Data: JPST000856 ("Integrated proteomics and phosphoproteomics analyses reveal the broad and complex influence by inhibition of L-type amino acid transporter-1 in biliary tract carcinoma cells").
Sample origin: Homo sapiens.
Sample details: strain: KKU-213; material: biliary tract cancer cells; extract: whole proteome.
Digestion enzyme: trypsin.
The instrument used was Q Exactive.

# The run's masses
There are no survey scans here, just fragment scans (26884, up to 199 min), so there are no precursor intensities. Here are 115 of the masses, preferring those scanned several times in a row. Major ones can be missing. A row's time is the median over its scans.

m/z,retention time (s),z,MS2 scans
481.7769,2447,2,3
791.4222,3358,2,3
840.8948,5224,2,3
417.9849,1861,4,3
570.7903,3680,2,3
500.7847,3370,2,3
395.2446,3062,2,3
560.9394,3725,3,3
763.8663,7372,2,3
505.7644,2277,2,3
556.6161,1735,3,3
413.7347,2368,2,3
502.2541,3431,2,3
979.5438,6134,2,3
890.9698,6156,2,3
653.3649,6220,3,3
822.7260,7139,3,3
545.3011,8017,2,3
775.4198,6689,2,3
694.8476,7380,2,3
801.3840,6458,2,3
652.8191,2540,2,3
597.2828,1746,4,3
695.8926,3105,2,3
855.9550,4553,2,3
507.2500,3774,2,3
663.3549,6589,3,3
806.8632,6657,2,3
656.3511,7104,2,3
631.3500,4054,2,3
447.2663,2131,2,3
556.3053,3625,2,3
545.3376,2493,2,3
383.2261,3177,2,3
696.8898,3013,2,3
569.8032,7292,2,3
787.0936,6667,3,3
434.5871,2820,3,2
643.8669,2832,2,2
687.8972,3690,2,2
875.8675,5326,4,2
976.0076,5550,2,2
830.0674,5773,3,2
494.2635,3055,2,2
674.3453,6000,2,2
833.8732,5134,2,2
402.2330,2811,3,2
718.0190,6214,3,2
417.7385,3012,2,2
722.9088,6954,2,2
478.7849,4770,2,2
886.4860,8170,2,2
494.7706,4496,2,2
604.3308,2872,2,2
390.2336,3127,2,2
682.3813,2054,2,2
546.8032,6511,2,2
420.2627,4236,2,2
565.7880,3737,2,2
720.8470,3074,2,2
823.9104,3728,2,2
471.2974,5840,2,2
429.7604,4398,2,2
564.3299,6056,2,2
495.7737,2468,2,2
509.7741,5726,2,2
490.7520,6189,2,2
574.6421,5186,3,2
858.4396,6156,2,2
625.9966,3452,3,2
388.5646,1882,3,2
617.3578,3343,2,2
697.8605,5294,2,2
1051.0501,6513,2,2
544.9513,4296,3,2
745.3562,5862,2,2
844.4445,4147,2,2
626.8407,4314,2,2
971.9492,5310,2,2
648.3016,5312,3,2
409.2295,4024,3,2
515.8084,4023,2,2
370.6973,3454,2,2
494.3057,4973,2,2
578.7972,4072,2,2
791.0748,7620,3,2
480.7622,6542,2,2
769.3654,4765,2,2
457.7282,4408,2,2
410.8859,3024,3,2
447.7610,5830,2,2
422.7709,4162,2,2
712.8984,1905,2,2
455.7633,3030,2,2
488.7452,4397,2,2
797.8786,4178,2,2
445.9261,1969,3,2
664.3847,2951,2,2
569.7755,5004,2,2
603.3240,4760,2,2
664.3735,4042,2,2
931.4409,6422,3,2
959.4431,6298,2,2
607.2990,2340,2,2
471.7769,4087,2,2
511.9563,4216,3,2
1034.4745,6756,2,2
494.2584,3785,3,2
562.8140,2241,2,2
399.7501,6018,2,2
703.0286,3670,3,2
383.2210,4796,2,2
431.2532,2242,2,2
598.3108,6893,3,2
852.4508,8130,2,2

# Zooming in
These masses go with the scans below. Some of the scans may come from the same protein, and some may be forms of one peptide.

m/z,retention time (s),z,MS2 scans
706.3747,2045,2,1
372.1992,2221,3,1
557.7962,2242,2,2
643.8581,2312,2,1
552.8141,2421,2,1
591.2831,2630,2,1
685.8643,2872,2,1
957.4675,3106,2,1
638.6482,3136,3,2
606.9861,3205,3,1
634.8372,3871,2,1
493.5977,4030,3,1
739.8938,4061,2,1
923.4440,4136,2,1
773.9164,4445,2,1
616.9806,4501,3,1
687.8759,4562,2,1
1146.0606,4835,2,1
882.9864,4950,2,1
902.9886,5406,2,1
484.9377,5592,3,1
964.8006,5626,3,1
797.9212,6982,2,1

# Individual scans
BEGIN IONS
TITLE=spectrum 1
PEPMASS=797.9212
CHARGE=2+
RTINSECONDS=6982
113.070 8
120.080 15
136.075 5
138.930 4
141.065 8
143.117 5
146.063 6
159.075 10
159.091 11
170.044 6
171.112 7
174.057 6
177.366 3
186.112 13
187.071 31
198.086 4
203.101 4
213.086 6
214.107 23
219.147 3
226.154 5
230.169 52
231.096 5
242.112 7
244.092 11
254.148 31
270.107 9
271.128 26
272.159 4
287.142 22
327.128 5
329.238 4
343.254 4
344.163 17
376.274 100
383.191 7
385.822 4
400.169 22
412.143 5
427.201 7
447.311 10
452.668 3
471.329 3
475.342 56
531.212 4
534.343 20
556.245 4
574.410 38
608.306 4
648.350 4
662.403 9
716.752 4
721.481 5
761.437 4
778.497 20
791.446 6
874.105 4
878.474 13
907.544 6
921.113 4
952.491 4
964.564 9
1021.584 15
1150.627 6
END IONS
Fragment assignments: y1 376.274, y2 475.342, y3 574.410, y4 721.481, y5 778.497, y6 907.544, y7 964.564, y8 1021.584, y9 1150.627, b1 174.057, b2 287.142, b3 344.163, b4-H2O 427.201, b5-H2O 556.245, a1 146.063, int. GT-H2O 141.065, int. LG-CO 143.117, int. GT 159.075, int. LG 171.112, int. EG 187.071, int. TE-CO 203.101, int. TE-H2O 213.086, int. TE 231.096, int. EGG 244.092, int. LGT-H2O 254.148, int. LGT 272.159, Imm-F 120.080, tag ion 230.169
Possible identities: {"(ac)-MLGTEGGEGFVVK(tmt)": 0.99}
Source protein: Heterogeneous nuclear ribonucleoprotein H (HNRNPH1, P31943)

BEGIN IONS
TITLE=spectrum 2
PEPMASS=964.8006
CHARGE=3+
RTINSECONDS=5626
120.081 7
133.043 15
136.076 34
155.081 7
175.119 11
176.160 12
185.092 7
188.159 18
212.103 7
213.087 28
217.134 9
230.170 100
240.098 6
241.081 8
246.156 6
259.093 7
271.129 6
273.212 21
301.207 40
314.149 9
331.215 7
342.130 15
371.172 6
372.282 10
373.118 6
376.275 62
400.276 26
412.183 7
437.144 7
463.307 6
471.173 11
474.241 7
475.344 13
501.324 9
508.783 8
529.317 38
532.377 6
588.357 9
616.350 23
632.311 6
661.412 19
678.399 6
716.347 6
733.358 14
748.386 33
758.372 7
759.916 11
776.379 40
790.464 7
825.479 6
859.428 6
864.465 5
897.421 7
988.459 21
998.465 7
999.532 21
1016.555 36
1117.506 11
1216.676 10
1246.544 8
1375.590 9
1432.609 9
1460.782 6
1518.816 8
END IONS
Fragment assignments: y1 376.275, y2 532.377, y3 661.412, y3²⁺ 331.215, y4 790.464, y6 1016.555, y6²⁺ 508.783, y8 1216.676, y10 1460.782, b1 301.207, b2 400.276, b3 529.317, b4 616.350, b5 776.379, b7 988.459, b8 1117.506, b9 1246.544, b10 1375.590, b11 1432.609, y6-NH3 999.532, b5-H2O 758.372, a1 273.212, a2 372.282, a3 501.324, a4 588.357, a5 748.386, int. GP 155.081, int. PD-CO 185.092, int. PD 213.087, int. EE-H2O 241.081, int. EE 259.093, int. PDE 342.130, int. C(cam)PD 373.118, int. PDEE 471.173, Imm-F 120.081, Imm-C(cam) 133.043, tag ion 230.170
Possible identities: {"(tmt)-AVESC(cam)PDEEEGPFSLPEEERK(tmt)": 0.99}
Source protein: Rho guanine nucleotide exchange factor 18 (ARHGEF18, Q6ZSZ5)

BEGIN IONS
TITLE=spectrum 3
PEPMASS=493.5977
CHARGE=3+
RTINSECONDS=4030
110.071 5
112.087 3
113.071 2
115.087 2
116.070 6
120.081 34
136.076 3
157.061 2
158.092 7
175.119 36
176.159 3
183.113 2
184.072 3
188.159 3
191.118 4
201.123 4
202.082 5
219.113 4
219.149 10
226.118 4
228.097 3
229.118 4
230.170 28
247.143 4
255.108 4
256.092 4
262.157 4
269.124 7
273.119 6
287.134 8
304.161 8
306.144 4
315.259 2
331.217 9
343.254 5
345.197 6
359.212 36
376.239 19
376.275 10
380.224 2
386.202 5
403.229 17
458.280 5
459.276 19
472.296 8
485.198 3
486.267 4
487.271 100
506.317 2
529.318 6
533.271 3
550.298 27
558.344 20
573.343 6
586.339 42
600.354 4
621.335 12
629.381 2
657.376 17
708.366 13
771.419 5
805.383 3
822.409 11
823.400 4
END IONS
Fragment assignments: y1 175.119, y2 304.161, y3 403.229, y4 550.298, y5 621.335, y6 708.366, y7 822.409, b1 359.212, b2 487.271, b3 586.339, b4 657.376, b5 771.419, y1-NH3 158.092, y2-NH3 287.134, y3-NH3 386.202, y4-NH3 533.271, y7-NH3 805.383, a1 331.217, a2 459.276, a3 558.344, a4 629.381, int. NS-H2O 184.072, int. AF-CO 191.118, int. VE-CO 201.123, int. NS 202.082, int. AF 219.113, int. FV-CO 219.149, int. VE 229.118, int. FV 247.143, int. ANS-H2O 255.108, int. ANS 273.119, int. SAF 306.144, Imm-R-NH3 112.087, Imm-F 120.081, tag ion 230.170
Possible identities: {"(tmt)-EQVANSAFVER": 0.99}
Source protein: Heat shock protein HSP 90-beta (HSP90AB1, P08238) (or a close relative)

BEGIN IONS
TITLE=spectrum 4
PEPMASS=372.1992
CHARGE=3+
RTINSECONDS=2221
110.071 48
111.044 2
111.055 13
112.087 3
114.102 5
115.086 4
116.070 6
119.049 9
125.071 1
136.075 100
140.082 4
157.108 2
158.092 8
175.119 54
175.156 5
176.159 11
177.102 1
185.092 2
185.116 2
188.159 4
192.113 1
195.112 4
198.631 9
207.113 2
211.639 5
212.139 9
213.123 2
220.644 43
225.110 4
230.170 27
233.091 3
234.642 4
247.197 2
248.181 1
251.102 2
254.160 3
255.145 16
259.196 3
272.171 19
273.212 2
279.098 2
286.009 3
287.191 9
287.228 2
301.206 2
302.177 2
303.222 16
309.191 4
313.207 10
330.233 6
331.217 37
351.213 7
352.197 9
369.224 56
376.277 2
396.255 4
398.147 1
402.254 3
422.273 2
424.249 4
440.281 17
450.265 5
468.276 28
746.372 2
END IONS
Fragment assignments: y1 175.119, y2 272.171, y3 369.224, y3²⁺ 185.116, b1 331.217, b2 468.276, b2²⁺ 234.642, b4 746.372, y1-H2O 157.108, y1-NH3 158.092, y2-H2O 254.160, y2-NH3 255.145, y3-H2O 351.213, y3-NH3 352.197, b2-H2O 450.265, a1 303.222, a2 440.281, int. PP 195.112, int. YD-CO 251.102, int. YD 279.098, Imm-H 110.071, Imm-R-NH3 112.087, Imm-Y 136.075, tag ion 230.170
Possible identities: {"(tmt)-THYDPPR": 0.98}
Source protein: Heterogeneous nuclear ribonucleoprotein H (HNRNPH1, P31943) (or a close relative)

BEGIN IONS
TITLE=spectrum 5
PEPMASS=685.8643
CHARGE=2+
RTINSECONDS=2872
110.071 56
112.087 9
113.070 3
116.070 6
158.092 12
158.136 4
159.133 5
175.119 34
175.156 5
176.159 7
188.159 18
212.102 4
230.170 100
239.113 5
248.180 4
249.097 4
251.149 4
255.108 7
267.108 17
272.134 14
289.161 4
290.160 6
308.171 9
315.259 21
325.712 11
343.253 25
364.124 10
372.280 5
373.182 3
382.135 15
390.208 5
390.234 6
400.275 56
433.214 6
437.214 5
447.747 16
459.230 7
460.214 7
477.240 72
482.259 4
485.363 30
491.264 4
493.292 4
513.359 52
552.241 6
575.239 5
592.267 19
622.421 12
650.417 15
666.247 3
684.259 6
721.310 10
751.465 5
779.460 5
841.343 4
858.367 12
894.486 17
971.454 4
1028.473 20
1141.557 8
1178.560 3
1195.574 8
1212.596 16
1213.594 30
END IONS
Fragment assignments: y1 175.119, y2 289.161, y3 390.208, y4 477.240, y5 592.267, y6 721.310, y7 858.367, y8 971.454, y9 1028.473, b1 343.253, b2 400.275, b3 513.359, b4 650.417, b5 779.460, b5²⁺ 390.234, b6 894.486, b6²⁺ 447.747, b7²⁺ 491.264, y1-NH3 158.092, y2-NH3 272.134, y3-NH3 373.182, y4-H2O 459.230, y4-NH3 460.214, y5-NH3 575.239, y7-NH3 841.343, b7-H2O²⁺ 482.259, a1 315.259, a2 372.280, a3 485.363, a4 622.421, a5 751.465, int. HE-CO 239.113, int. HE-H2O 249.097, int. IH 251.149, int. HE 267.108, int. GIH 308.171, int. HED-H2O 364.124, int. HED 382.135, int. GIHE 437.214, Imm-H 110.071, Imm-R-NH3 112.087, tag ion 230.170
Possible identities: {"(tmt)-LGIHEDSTNR": 0.99}
Source protein: Heat shock protein HSP 90-beta (HSP90AB1, P08238)

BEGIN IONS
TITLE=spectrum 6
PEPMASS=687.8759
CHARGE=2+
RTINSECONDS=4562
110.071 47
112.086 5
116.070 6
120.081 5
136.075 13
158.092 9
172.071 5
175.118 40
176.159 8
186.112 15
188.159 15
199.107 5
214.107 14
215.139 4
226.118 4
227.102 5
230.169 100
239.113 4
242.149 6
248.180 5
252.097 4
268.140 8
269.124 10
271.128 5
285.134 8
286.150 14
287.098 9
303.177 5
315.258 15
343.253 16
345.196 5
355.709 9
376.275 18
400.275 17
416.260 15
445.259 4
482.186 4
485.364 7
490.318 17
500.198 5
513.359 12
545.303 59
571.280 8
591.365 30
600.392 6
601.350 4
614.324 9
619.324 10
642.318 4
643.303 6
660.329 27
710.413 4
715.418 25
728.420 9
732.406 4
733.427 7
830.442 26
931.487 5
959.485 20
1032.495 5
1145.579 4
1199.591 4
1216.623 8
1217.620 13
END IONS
Fragment assignments: y1 175.118, y2 303.177, y3 416.260, y4 545.303, y5 660.329, y9 1032.495, b1 343.253, b2 400.275, b3 513.359, b4 600.392, b5 715.418, b6 830.442, b7 959.485, y1-NH3 158.092, y2-NH3 286.150, y5-H2O 642.318, y5-NH3 643.303, a1 315.258, a3 485.364, a7 931.487, int. IQ 242.149, Imm-R-NH3 112.086, tag ion 230.169
Possible identities: {"(tmt)-LGLSDN(deam)EIQR": 0.99}
Source protein: Protein scribble homolog (SCRIB, Q14160) (or a close relative)

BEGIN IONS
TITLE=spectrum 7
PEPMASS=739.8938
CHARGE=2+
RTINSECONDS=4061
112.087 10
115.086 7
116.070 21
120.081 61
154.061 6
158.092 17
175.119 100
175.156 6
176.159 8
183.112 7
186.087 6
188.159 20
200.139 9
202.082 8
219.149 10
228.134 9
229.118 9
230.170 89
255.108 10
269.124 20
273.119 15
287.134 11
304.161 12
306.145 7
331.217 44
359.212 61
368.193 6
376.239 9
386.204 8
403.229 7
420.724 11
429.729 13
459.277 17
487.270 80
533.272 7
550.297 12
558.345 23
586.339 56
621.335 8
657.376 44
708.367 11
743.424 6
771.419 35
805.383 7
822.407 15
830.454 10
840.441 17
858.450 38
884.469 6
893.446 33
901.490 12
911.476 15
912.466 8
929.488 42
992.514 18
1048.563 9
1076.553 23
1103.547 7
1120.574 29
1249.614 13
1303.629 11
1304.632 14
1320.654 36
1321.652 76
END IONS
Same neutral mass as scan 3, in a different charge state. The peaks in common include that scan's b5, y1, y2, y3, y4, y5, y6 and y7.
Fragment assignments: y1 175.119, y2 304.161, y3 403.229, y4 550.297, y5 621.335, y6 708.367, y7 822.407, y8 893.446, y9 992.514, y10 1120.574, b1 359.212, b2 487.270, b3 586.339, b4 657.376, b5 771.419, b6 858.450, b7 929.488, b8 1076.553, y1-NH3 158.092, y2-NH3 287.134, y3-NH3 386.204, y4-NH3 533.272, y7-NH3 805.383, y10-NH3 1103.547, b6-H2O 840.441, b7-H2O 911.476, b7-NH3 912.466, a1 331.217, a2 459.277, a3 558.345, a5 743.424, a6 830.454, a7 901.490, a8 1048.563, int. AN 186.087, int. QV-CO 200.139, int. NS 202.082, int. QV 228.134, int. VE 229.118, int. ANS-H2O 255.108, int. ANS 273.119, int. SAF 306.145, Imm-R-NH3 112.087, Imm-F 120.081, tag ion 230.170
Possible identities: {"(tmt)-EQVANSAFVER": 0.99}
Source protein: Heat shock protein HSP 90-beta (HSP90AB1, P08238) (or a close relative)

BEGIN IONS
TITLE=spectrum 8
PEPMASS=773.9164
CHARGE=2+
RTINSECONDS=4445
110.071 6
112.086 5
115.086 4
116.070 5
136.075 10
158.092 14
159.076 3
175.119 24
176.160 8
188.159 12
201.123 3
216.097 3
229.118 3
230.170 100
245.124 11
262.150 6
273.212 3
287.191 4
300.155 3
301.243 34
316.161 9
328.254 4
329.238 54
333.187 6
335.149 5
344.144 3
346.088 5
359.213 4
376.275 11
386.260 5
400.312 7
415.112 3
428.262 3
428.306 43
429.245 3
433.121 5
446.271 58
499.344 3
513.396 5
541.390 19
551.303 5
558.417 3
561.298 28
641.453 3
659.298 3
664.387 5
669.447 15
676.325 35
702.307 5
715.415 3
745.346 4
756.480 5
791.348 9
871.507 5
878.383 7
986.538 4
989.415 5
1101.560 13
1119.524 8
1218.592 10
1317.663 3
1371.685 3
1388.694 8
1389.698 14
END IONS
Fragment assignments: y1 175.119, y2 262.150, y3 333.187, y4 446.271, y5 561.298, y6 676.325, y7 791.348, y8 878.383, y10 1119.524, y11 1218.592, b1 329.238, b2 428.306, b3 541.390, b4 669.447, b5 756.480, b6 871.507, b7 986.538, b8 1101.560, y1-NH3 158.092, y2-NH3 245.124, y3-NH3 316.161, y4-H2O 428.262, y4-NH3 429.245, y6-NH3 659.298, y9-NH3 989.415, a1 301.243, a2 400.312, a3 513.396, a4 641.453, int. AS 159.076, int. DI-CO 201.123, int. QS 216.097, int. DI 229.118, int. DIA 300.155, int. DDI 344.144, int. N(deam)DD 346.088, int. SN(deam)DD 433.121, Imm-R-NH3 112.086, tag ion 230.170
Possible identities: {"(tmt)-VVIQSN(deam)DDIASR": 0.99}
Source protein: Ubiquitin carboxyl-terminal hydrolase 9X (USP9X, Q93008)

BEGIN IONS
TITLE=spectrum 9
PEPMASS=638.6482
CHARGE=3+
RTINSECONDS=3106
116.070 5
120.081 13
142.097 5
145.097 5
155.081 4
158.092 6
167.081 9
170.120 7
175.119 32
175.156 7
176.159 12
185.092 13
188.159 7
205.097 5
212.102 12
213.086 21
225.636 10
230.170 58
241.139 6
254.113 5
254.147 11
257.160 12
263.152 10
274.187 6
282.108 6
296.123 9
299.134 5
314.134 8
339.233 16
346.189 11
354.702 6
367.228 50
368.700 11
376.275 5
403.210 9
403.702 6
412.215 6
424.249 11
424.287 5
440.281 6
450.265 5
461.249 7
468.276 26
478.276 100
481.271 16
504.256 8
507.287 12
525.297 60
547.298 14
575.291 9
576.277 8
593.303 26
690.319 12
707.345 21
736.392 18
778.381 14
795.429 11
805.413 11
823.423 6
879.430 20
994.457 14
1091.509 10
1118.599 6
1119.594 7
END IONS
Fragment assignments: y1 175.119, y2 274.187, y4 478.276, y5 593.303, y6 707.345, y7 778.381, y8 879.430, y9 994.457, y10 1091.509, b1 367.228, b2 468.276, b3 525.297, b3²⁺ 263.152, b5 736.392, b5²⁺ 368.700, b6 823.423, b6²⁺ 412.215, y1-NH3 158.092, y2-NH3 257.160, y4-NH3 461.249, y5-H2O 575.291, y5-NH3 576.277, y6-NH3 690.319, b2-H2O 450.265, b2-H2O²⁺ 225.636, b3-H2O 507.287, b3-H2O²⁺ 254.147, b6-H2O 805.413, b6-H2O²⁺ 403.210, b6-NH3²⁺ 403.702, a1 339.233, a2 440.281, a6 795.429, int. GP 155.081, int. SP-H2O 167.081, int. SP 185.092, int. GF 205.097, int. PN 212.102, int. PD 213.086, int. PDT-H2O 296.123, int. PNS 299.134, int. PDT 314.134, Imm-F 120.081, tag ion 230.170
Possible identities: {"(tmt)-HTGPNSPDTANDGFVR": 0.99}
Source protein: Heterogeneous nuclear ribonucleoprotein H (HNRNPH1, P31943) (or a close relative)

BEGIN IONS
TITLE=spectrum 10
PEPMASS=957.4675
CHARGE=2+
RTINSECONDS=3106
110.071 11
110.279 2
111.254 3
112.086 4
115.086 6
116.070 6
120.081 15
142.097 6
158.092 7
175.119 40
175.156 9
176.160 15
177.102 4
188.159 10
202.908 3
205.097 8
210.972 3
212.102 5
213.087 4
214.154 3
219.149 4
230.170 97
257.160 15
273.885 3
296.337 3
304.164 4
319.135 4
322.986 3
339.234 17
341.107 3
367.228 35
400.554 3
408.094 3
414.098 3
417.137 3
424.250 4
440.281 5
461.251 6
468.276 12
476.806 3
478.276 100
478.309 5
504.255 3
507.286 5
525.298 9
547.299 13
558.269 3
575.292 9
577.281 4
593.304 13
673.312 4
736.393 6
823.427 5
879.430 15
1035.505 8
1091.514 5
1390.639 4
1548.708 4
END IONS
Same neutral mass as scan 9, in a different charge state and at about the same time. The peaks in common include that scan's b3, b5, b6, y1, y4, y5, y8 and y10.
Fragment assignments: y1 175.119, y4 478.276, y5 593.304, y8 879.430, y10 1091.514, b1 367.228, b2 468.276, b3 525.298, b5 736.393, b6 823.427, b8 1035.505, y1-NH3 158.092, y2-NH3 257.160, y4-NH3 461.251, y5-H2O 575.292, b3-H2O 507.286, a1 339.234, a2 440.281, int. GF-CO 177.102, int. GF 205.097, int. PN 212.102, int. PD 213.087, int. GFV 304.164, Imm-H 110.071, Imm-R-NH3 112.086, Imm-F 120.081, tag ion 230.170
Possible identities: {"(tmt)-HTGPNSPDTANDGFVR": 0.99}
Source protein: Heterogeneous nuclear ribonucleoprotein H (HNRNPH1, P31943) (or a close relative)

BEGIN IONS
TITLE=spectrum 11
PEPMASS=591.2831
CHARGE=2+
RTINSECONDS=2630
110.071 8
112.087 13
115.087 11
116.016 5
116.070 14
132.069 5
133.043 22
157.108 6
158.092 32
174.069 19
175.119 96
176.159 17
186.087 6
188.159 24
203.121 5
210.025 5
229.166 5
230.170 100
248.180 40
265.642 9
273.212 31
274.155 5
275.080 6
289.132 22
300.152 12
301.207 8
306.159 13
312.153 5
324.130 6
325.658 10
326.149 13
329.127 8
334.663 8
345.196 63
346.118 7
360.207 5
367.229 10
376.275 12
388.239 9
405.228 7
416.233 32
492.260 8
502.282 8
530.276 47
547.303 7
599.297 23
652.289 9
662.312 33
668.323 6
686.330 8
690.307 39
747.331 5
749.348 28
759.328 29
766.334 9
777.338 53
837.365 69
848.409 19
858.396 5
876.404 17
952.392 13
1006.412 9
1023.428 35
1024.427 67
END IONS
Fragment assignments: y1 175.119, y2 306.159, y3 405.228, y4 492.260, y5 652.289, y6 766.334, y7 837.365, b1 345.196, b2 416.233, b3 530.276, b4 690.307, b5 777.338, b6 876.404, y1-H2O 157.108, y1-NH3 158.092, y2-NH3 289.132, b5-H2O 759.328, b6-H2O 858.396, a2 388.239, a3 502.282, a4 662.312, a5 749.348, a6 848.409, int. AN 186.087, int. NC(cam) 275.080, int. ANC(cam) 346.118, Imm-R-NH3 112.087, Imm-C(cam) 133.043, tag ion 230.170
Possible identities: {"(tmt)-DANC(cam)SVMR": 0.99}
Source protein: Transportin-3 (TNPO3, Q9Y5L0)

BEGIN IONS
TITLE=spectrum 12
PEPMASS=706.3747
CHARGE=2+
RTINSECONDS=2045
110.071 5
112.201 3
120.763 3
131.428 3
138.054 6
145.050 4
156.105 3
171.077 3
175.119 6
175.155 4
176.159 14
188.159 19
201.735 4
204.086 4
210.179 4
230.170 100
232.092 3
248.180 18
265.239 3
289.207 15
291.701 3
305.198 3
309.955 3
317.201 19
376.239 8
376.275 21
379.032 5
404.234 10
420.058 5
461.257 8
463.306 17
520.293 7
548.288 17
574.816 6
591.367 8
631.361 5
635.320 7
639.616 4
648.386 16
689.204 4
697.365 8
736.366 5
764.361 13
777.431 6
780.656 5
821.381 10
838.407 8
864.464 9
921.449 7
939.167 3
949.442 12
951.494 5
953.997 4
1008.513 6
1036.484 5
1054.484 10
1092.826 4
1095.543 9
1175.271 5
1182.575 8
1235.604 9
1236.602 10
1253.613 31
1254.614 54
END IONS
Fragment assignments: y1 376.275, y2 463.306, y3 591.367, y4 648.386, y5 777.431, y6 864.464, y7 951.494, y8 1008.513, y9 1095.543, b1 317.201, b2 404.234, b3 461.257, b4 548.288, b5 635.320, b6 764.361, b7 821.381, b8 949.442, b9 1036.484, y4-NH3 631.361, a1 289.207, a2 376.239, a4 520.293, a6 736.366, a8 921.449, prec-H2O²⁺ 697.365, int. SGS 232.092, tag ion 230.170
Possible identities: {"(tmt)-SSGSSEGQSK(tmt)": 0.99}
Source protein: tRNA N(3)-cytidine methyltransferase METTL8, mitochondrial (METTL8, Q9H825)

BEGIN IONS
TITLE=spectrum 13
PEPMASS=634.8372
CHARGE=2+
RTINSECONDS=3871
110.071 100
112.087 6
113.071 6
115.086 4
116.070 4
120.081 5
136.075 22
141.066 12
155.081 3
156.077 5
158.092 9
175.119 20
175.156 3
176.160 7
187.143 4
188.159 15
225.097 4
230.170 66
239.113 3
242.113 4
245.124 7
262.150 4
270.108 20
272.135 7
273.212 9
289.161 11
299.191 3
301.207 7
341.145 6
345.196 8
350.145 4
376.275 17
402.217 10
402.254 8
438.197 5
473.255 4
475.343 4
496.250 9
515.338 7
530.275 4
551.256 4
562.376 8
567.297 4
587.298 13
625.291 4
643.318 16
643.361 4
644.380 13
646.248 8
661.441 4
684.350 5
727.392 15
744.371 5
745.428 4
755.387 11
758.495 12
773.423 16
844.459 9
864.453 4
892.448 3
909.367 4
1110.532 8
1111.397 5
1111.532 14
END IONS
Fragment assignments: y1 175.119, y2 262.150, y4 496.250, y5 625.291, b1 301.207, b2 402.254, b3 515.338, b4 644.380, b5 773.423, b6 844.459, y1-NH3 158.092, y2-NH3 245.124, a1 273.212, a5 745.428, Imm-R-NH3 112.087, Imm-Y 136.075, tag ion 230.170
Possible identities: {"(tmt)-ATIEEAYSR": 0.99}
Source protein: F-BAR domain only protein 2 (FCHO2, Q0JRZ9)

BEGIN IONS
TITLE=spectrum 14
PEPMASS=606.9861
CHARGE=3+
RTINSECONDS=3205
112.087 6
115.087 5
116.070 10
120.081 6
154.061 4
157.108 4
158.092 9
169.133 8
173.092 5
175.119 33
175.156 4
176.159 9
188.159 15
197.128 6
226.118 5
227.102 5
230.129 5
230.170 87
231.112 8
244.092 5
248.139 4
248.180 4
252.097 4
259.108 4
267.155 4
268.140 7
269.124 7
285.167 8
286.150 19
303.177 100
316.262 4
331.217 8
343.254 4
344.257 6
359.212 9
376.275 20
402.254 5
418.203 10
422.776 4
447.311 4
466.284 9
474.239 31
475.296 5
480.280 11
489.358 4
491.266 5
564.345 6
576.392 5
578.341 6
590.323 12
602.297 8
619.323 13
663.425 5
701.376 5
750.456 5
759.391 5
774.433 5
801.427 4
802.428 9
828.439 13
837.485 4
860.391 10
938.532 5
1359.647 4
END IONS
Fragment assignments: y1 175.119, y2 303.177, y3 418.203, y7 860.391, b1 359.212, b2 474.239, b3 602.297, b4²⁺ 480.280, b6²⁺ 578.341, b8²⁺ 701.376, y1-H2O 157.108, y1-NH3 158.092, y2-H2O 285.167, y2-NH3 286.150, a1 331.217, Imm-R-NH3 112.087, tag ion 230.170
Possible identities: {"(tmt)-EDQK(tmt)PVMDDQR": 0.99}
Source protein: HLA class II histocompatibility antigen gamma chain (CD74, P04233)

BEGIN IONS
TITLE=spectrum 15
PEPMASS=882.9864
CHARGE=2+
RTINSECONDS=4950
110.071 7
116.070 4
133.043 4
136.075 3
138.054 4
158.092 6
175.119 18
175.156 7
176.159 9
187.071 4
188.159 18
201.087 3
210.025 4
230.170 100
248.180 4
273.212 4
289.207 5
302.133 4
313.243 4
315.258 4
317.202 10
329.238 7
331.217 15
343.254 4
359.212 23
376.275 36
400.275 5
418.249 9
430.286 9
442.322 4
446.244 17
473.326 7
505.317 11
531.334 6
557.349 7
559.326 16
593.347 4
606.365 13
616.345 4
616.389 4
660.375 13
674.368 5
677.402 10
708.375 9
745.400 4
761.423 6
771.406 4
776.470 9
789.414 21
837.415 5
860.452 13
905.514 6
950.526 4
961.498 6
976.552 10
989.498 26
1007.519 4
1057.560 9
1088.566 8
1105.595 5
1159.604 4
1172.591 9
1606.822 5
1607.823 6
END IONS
Fragment assignments: y1 376.275, y2 505.317, y3 606.365, y4 677.402, y5 776.470, y6 905.514, y7 976.552, y8 1105.595, b1 359.212, b2 446.244, b3 559.326, b4 660.375, b5 789.414, b6 860.452, b7 989.498, b8 1088.566, b9 1159.604, b5-H2O 771.406, a1 331.217, a2 418.249, a3 531.334, a5 761.423, a7 961.498, int. EA 201.087, int. TEA 302.133, tag ion 230.170
Possible identities: {"(tmt)-ESLTEAEVATEK(tmt)": 0.99}
Source protein: DNA ligase 1 (LIG1, P18858)

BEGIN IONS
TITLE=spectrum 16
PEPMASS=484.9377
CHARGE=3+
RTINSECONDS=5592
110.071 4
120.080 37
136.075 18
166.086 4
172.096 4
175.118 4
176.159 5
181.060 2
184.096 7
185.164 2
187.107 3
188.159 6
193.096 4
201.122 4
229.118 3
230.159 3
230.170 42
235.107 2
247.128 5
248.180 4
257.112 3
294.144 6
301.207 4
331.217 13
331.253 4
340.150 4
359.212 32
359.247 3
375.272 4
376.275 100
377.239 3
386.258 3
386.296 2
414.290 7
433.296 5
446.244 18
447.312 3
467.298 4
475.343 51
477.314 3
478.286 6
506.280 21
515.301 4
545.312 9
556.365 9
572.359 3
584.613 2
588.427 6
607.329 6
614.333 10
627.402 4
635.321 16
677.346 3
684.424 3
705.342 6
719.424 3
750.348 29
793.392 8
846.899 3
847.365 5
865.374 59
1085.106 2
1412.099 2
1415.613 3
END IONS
Fragment assignments: y1 376.275, y2 475.343, y3 588.427, b1 359.212, b2 506.280, b3 635.321, b4 750.348, b5 865.374, y1-NH3 359.247, b5-H2O 847.365, a1 331.217, a2 478.286, a3 607.329, int. DL-CO 201.122, int. DL 229.118, Imm-F 120.080, tag ion 230.170
Possible identities: {"(tmt)-EFEDDLVK(tmt)": 0.99}
Source protein: mRNA cap guanine-N(7) methyltransferase (RNMT, O43148)

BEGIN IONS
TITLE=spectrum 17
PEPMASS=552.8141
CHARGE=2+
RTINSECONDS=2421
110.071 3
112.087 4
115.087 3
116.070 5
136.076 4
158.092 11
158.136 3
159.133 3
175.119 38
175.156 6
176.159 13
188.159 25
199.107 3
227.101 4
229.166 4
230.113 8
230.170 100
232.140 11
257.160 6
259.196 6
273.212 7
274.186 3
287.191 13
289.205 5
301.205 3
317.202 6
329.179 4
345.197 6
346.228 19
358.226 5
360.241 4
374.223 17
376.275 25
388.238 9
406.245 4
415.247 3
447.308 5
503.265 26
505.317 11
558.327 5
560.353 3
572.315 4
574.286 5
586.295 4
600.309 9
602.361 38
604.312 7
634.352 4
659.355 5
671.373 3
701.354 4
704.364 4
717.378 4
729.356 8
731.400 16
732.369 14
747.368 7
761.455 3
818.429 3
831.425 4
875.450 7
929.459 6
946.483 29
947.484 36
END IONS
Fragment assignments: y1 175.119, y2 274.186, y5 602.361, y6 717.378, y7 818.429, b1 287.191, b2 388.238, b3 503.265, y1-NH3 158.092, y2-NH3 257.160, a1 259.196, a2 360.241, int. NIT 329.179, Imm-R-NH3 112.087, tag ion 230.170
Possible identities: {"(tmt)-GTDNITVR": 0.50, "other": 0.50}
Source protein: Limbic system-associated membrane protein (LSAMP, Q13449), if the peptide is right

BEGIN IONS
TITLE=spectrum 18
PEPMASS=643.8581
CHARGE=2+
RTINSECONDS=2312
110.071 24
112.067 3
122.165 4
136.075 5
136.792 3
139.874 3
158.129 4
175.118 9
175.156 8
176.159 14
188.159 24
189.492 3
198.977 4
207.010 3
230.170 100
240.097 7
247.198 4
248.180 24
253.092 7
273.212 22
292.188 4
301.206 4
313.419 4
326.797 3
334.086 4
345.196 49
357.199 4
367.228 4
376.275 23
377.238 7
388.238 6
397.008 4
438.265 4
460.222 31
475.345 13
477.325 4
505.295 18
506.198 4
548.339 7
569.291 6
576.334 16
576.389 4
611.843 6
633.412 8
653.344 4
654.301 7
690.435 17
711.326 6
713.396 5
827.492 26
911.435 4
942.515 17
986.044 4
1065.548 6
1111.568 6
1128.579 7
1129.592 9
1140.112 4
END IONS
Fragment assignments: y1 376.275, y2 475.345, y3 576.389, y4 633.412, y5 690.435, y6 827.492, y7 942.515, b1 345.196, b2 460.222, b4 654.301, b5 711.326, b7 911.435, a3 569.291, Imm-H 110.071, tag ion 230.170
Possible identities: {"(tmt)-N(deam)DHGGTVK(tmt)": 0.99}
Source protein: Paired amphipathic helix protein Sin3a (SIN3A, Q96ST3)

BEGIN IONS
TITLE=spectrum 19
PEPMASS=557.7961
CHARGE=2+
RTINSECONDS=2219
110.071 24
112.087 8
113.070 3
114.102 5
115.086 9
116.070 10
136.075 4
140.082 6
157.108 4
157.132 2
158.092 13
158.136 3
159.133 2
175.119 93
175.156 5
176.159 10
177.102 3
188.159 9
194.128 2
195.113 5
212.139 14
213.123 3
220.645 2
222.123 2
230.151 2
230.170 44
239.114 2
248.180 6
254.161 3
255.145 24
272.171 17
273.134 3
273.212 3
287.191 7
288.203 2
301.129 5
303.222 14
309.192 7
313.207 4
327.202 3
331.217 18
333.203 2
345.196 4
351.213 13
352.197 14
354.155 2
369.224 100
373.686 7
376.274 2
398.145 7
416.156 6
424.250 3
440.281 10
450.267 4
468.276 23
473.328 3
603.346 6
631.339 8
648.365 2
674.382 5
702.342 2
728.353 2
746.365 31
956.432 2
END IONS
Same neutral mass as scan 4, in a different charge state and at about the same time. Recurring here: scan 4's b1, b2, b4, y1, y2 and y3.
Fragment assignments: y1 175.119, y2 272.171, y3 369.224, b1 331.217, b2 468.276, b3 631.339, b4 746.365, b4²⁺ 373.686, y1-H2O 157.108, y1-NH3 158.092, y2-H2O 254.161, y2-NH3 255.145, y3-H2O 351.213, y3-NH3 352.197, b2-H2O 450.267, b4-H2O 728.353, a1 303.222, a2 440.281, a3 603.346, int. PP 195.113, int. HY-CO 273.134, int. HY 301.129, int. HYD 416.156, Imm-H 110.071, Imm-R-NH3 112.087, Imm-Y 136.075, tag ion 230.170
Possible identities: {"(tmt)-THYDPPR": 0.99}
Source protein: Heterogeneous nuclear ribonucleoprotein H (HNRNPH1, P31943) (or a close relative)

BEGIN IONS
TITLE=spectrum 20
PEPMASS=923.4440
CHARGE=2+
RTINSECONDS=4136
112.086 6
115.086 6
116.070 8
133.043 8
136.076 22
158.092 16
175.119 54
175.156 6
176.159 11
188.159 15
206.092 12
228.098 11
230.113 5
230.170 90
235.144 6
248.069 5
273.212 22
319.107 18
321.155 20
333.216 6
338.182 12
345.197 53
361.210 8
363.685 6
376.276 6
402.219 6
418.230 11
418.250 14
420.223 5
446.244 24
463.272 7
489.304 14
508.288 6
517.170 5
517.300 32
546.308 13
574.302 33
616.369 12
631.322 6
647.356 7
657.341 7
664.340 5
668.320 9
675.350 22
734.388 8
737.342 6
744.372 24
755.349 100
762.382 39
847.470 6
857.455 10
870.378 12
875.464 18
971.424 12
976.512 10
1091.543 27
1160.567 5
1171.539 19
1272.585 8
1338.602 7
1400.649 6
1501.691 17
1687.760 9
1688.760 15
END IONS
Fragment assignments: y1 175.119, y2 338.182, y4 508.288, y5 668.320, y6 755.349, y7 870.378, y8 971.424, y10 1171.539, y11 1272.585, y12 1400.649, y13 1501.691, b1 345.197, b2 446.244, b3 574.302, b4 675.350, b5 762.382, b6 875.464, b7 976.512, b8 1091.543, b10 1338.602, y1-NH3 158.092, y2-NH3 321.155, y3-NH3 420.223, y6-H2O 737.342, b4-H2O 657.341, b5-H2O 744.372, b6-H2O 857.455, b9-H2O 1160.567, a2 418.250, a3 546.308, a4 647.356, a5 734.388, a6 847.470, int. TQ 230.113, int. SC(cam) 248.069, int. SC(cam)A 319.107, Imm-R-NH3 112.086, Imm-C(cam) 133.043, Imm-Y 136.076, tag ion 230.170
Possible identities: {"(tmt)-DTQTSITDSC(cam)AVYR": 0.99}
Source protein: Signal recognition particle receptor subunit beta (SRPRB, Q9Y5M8)

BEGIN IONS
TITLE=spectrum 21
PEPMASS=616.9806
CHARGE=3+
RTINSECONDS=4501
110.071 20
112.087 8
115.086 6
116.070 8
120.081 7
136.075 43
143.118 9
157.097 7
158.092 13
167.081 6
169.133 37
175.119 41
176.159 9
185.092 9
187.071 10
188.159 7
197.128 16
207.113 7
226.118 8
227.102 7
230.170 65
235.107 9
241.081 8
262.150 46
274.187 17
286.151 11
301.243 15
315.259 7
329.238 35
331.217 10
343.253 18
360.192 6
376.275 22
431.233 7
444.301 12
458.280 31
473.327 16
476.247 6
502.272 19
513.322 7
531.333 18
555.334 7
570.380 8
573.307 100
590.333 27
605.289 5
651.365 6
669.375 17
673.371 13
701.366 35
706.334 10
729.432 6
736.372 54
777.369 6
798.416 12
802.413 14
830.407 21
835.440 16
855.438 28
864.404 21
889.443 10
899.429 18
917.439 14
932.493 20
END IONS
Fragment assignments: y1 175.119, y3 431.233, y4 502.272, y6 736.372, y7 835.440, y8 932.493, b1 343.253, b2 458.280, b3 573.307, b4 701.366, b5 830.407, b6 917.439, y1-NH3 158.092, y2-NH3 286.151, b6-H2O 899.429, a1 315.259, a4 673.371, a5 802.413, a6 889.443, int. SP-CO 157.097, int. SP-H2O 167.081, int. PV-CO 169.133, int. SP 185.092, int. PV 197.128, int. YA-CO 207.113, int. YA 235.107, int. PVY 360.192, Imm-R-NH3 112.087, Imm-Y 136.075, tag ion 230.170
Possible identities: {"(tmt)-LDDQESPVYAAQQR": 0.99}
Source protein: Paired amphipathic helix protein Sin3a (SIN3A, Q96ST3)

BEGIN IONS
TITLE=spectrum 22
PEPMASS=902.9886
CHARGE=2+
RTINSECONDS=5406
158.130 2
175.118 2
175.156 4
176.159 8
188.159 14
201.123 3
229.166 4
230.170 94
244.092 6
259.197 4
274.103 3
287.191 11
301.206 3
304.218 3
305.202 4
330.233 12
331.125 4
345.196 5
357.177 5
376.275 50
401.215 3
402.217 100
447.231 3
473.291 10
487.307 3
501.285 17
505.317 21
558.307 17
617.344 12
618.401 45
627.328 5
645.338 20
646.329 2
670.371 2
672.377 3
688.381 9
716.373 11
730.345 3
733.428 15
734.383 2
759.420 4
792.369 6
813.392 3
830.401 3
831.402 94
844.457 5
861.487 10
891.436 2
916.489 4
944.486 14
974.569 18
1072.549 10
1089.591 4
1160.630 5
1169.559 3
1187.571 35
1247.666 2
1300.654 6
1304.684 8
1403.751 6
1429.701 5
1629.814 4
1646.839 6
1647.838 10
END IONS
Fragment assignments: y1 376.275, y2 505.317, y3 618.401, y4 733.428, y5 861.487, y6 974.569, y7 1089.591, y8 1160.630, y9 1247.666, y10 1304.684, y11 1403.751, b1 287.191, b2 402.217, b3 501.285, b4 558.307, b5 645.338, b6 716.373, b7 831.402, b8 944.486, b9 1072.549, b10 1187.571, b11 1300.654, b12 1429.701, y2-H2O 487.307, y5-NH3 844.457, b5-H2O 627.328, b7-H2O 813.392, b10-H2O 1169.559, a1 259.197, a3 473.291, a5 617.344, a6 688.381, a8 916.489, int. QD 244.092, int. SAD 274.103, int. GSAD 331.125, int. DIQ 357.177, tag ion 230.170
Possible identities: {"(tmt)-GDVGSADIQDLEK(tmt)": 0.99}
Source protein: Signal recognition particle receptor subunit beta (SRPRB, Q9Y5M8)

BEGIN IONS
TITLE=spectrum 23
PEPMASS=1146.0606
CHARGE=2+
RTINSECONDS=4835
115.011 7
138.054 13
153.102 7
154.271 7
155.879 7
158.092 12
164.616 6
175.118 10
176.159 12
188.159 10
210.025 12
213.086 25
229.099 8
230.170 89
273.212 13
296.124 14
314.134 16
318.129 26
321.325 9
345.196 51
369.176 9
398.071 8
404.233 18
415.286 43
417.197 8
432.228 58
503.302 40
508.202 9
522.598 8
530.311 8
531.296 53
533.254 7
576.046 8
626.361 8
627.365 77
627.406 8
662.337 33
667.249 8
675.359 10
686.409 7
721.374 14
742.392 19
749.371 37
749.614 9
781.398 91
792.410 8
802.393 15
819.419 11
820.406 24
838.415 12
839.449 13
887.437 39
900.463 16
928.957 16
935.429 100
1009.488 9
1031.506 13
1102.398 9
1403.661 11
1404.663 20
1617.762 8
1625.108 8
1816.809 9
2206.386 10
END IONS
Fragment assignments: y3 318.129, y4 417.197, b1 345.196, b2 432.228, b3 531.296, b4 662.337, b5 749.371, b6 820.406, b7 935.429, b9²⁺ 675.359, b11²⁺ 781.398, b13²⁺ 887.437, b6-H2O 802.393, b14-H2O²⁺ 928.957, a2 404.233, a3 503.302, a5 721.374, a6 792.410, int. PD 213.086, int. PDT-H2O 296.124, int. PDT 314.134, int. GK(tmt) 415.286, int. N(deam)GK(tmt) 530.311, int. N(deam)GK(tmt)P 627.365, tag ion 230.170
Possible identities: {"(tmt)-DSVMSAN(deam)GK(tmt)PDPDTVPDS": 0.99}
Source protein: Large ribosomal subunit protein uL10m (MRPL10, Q7Z7H8)

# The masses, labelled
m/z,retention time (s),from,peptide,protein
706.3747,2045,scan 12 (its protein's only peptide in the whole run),(tmt)-SSGSSEGQSK(tmt),METTL8 (rests on one peptide)
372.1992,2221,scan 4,(tmt)-THYDPPR,HNRNPH1 (or a close relative)
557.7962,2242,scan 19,(tmt)-THYDPPR,HNRNPH1 (or a close relative)
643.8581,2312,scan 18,(tmt)-N(deam)DHGGTVK(tmt),SIN3A
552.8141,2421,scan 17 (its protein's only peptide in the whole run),(tmt)-GTDNITVR (only a guess),"LSAMP, if the peptide is right (rests on one peptide)"
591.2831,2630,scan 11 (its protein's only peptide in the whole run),(tmt)-DANC(cam)SVMR,TNPO3 (rests on one peptide)
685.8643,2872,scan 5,(tmt)-LGIHEDSTNR,HSP90AB1
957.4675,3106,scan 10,(tmt)-HTGPNSPDTANDGFVR,HNRNPH1 (or a close relative)
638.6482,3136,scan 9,(tmt)-HTGPNSPDTANDGFVR,HNRNPH1 (or a close relative)
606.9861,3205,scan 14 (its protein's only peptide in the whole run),(tmt)-EDQK(tmt)PVMDDQR,CD74 (rests on one peptide)
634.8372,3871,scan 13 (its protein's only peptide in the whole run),(tmt)-ATIEEAYSR,FCHO2 (rests on one peptide)
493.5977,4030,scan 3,(tmt)-EQVANSAFVER,HSP90AB1 (or a close relative)
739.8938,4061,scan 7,(tmt)-EQVANSAFVER,HSP90AB1 (or a close relative)
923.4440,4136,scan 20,(tmt)-DTQTSITDSC(cam)AVYR,SRPRB
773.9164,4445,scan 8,(tmt)-VVIQSN(deam)DDIASR,USP9X
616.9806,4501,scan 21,(tmt)-LDDQESPVYAAQQR,SIN3A
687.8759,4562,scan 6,(tmt)-LGLSDN(deam)EIQR,SCRIB (or a close relative)
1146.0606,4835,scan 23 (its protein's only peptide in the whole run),(tmt)-DSVMSAN(deam)GK(tmt)PDPDTVPDS,MRPL10 (rests on one peptide)
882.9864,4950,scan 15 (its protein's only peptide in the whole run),(tmt)-ESLTEAEVATEK(tmt),LIG1 (rests on one peptide)
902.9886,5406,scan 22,(tmt)-GDVGSADIQDLEK(tmt),SRPRB
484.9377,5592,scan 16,(tmt)-EFEDDLVK(tmt),RNMT
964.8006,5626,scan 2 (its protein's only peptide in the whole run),(tmt)-AVESC(cam)PDEEEGPFSLPEEERK(tmt),ARHGEF18 (rests on one peptide)
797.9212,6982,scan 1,(ac)-MLGTEGGEGFVVK(tmt),HNRNPH1

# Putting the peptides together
- Scans 1, 4, 9, 10 and 19: 3 peptides of Heterogeneous nuclear ribonucleoprotein H (HNRNPH1, P31943). These scans cover residues 2-14, 99-114 and 193-199 of its 449 residues. 2 of the peptides could also come from a close relative.
- Scans 3, 5 and 7: 2 peptides of Heat shock protein HSP 90-beta (HSP90AB1, P08238). These scans cover residues 439-448 and 492-502 of its 724 residues. 1 of the peptides could also come from a close relative.
- Scans 18 and 21: 2 peptides of Paired amphipathic helix protein Sin3a (SIN3A, Q96ST3). These scans cover residues 5-18 and 402-409 of its 1273 residues.
- Scans 20 and 22: 2 peptides of Signal recognition particle receptor subunit beta (SRPRB, Q9Y5M8). These scans cover residues 91-104 and 253-265 of its 271 residues.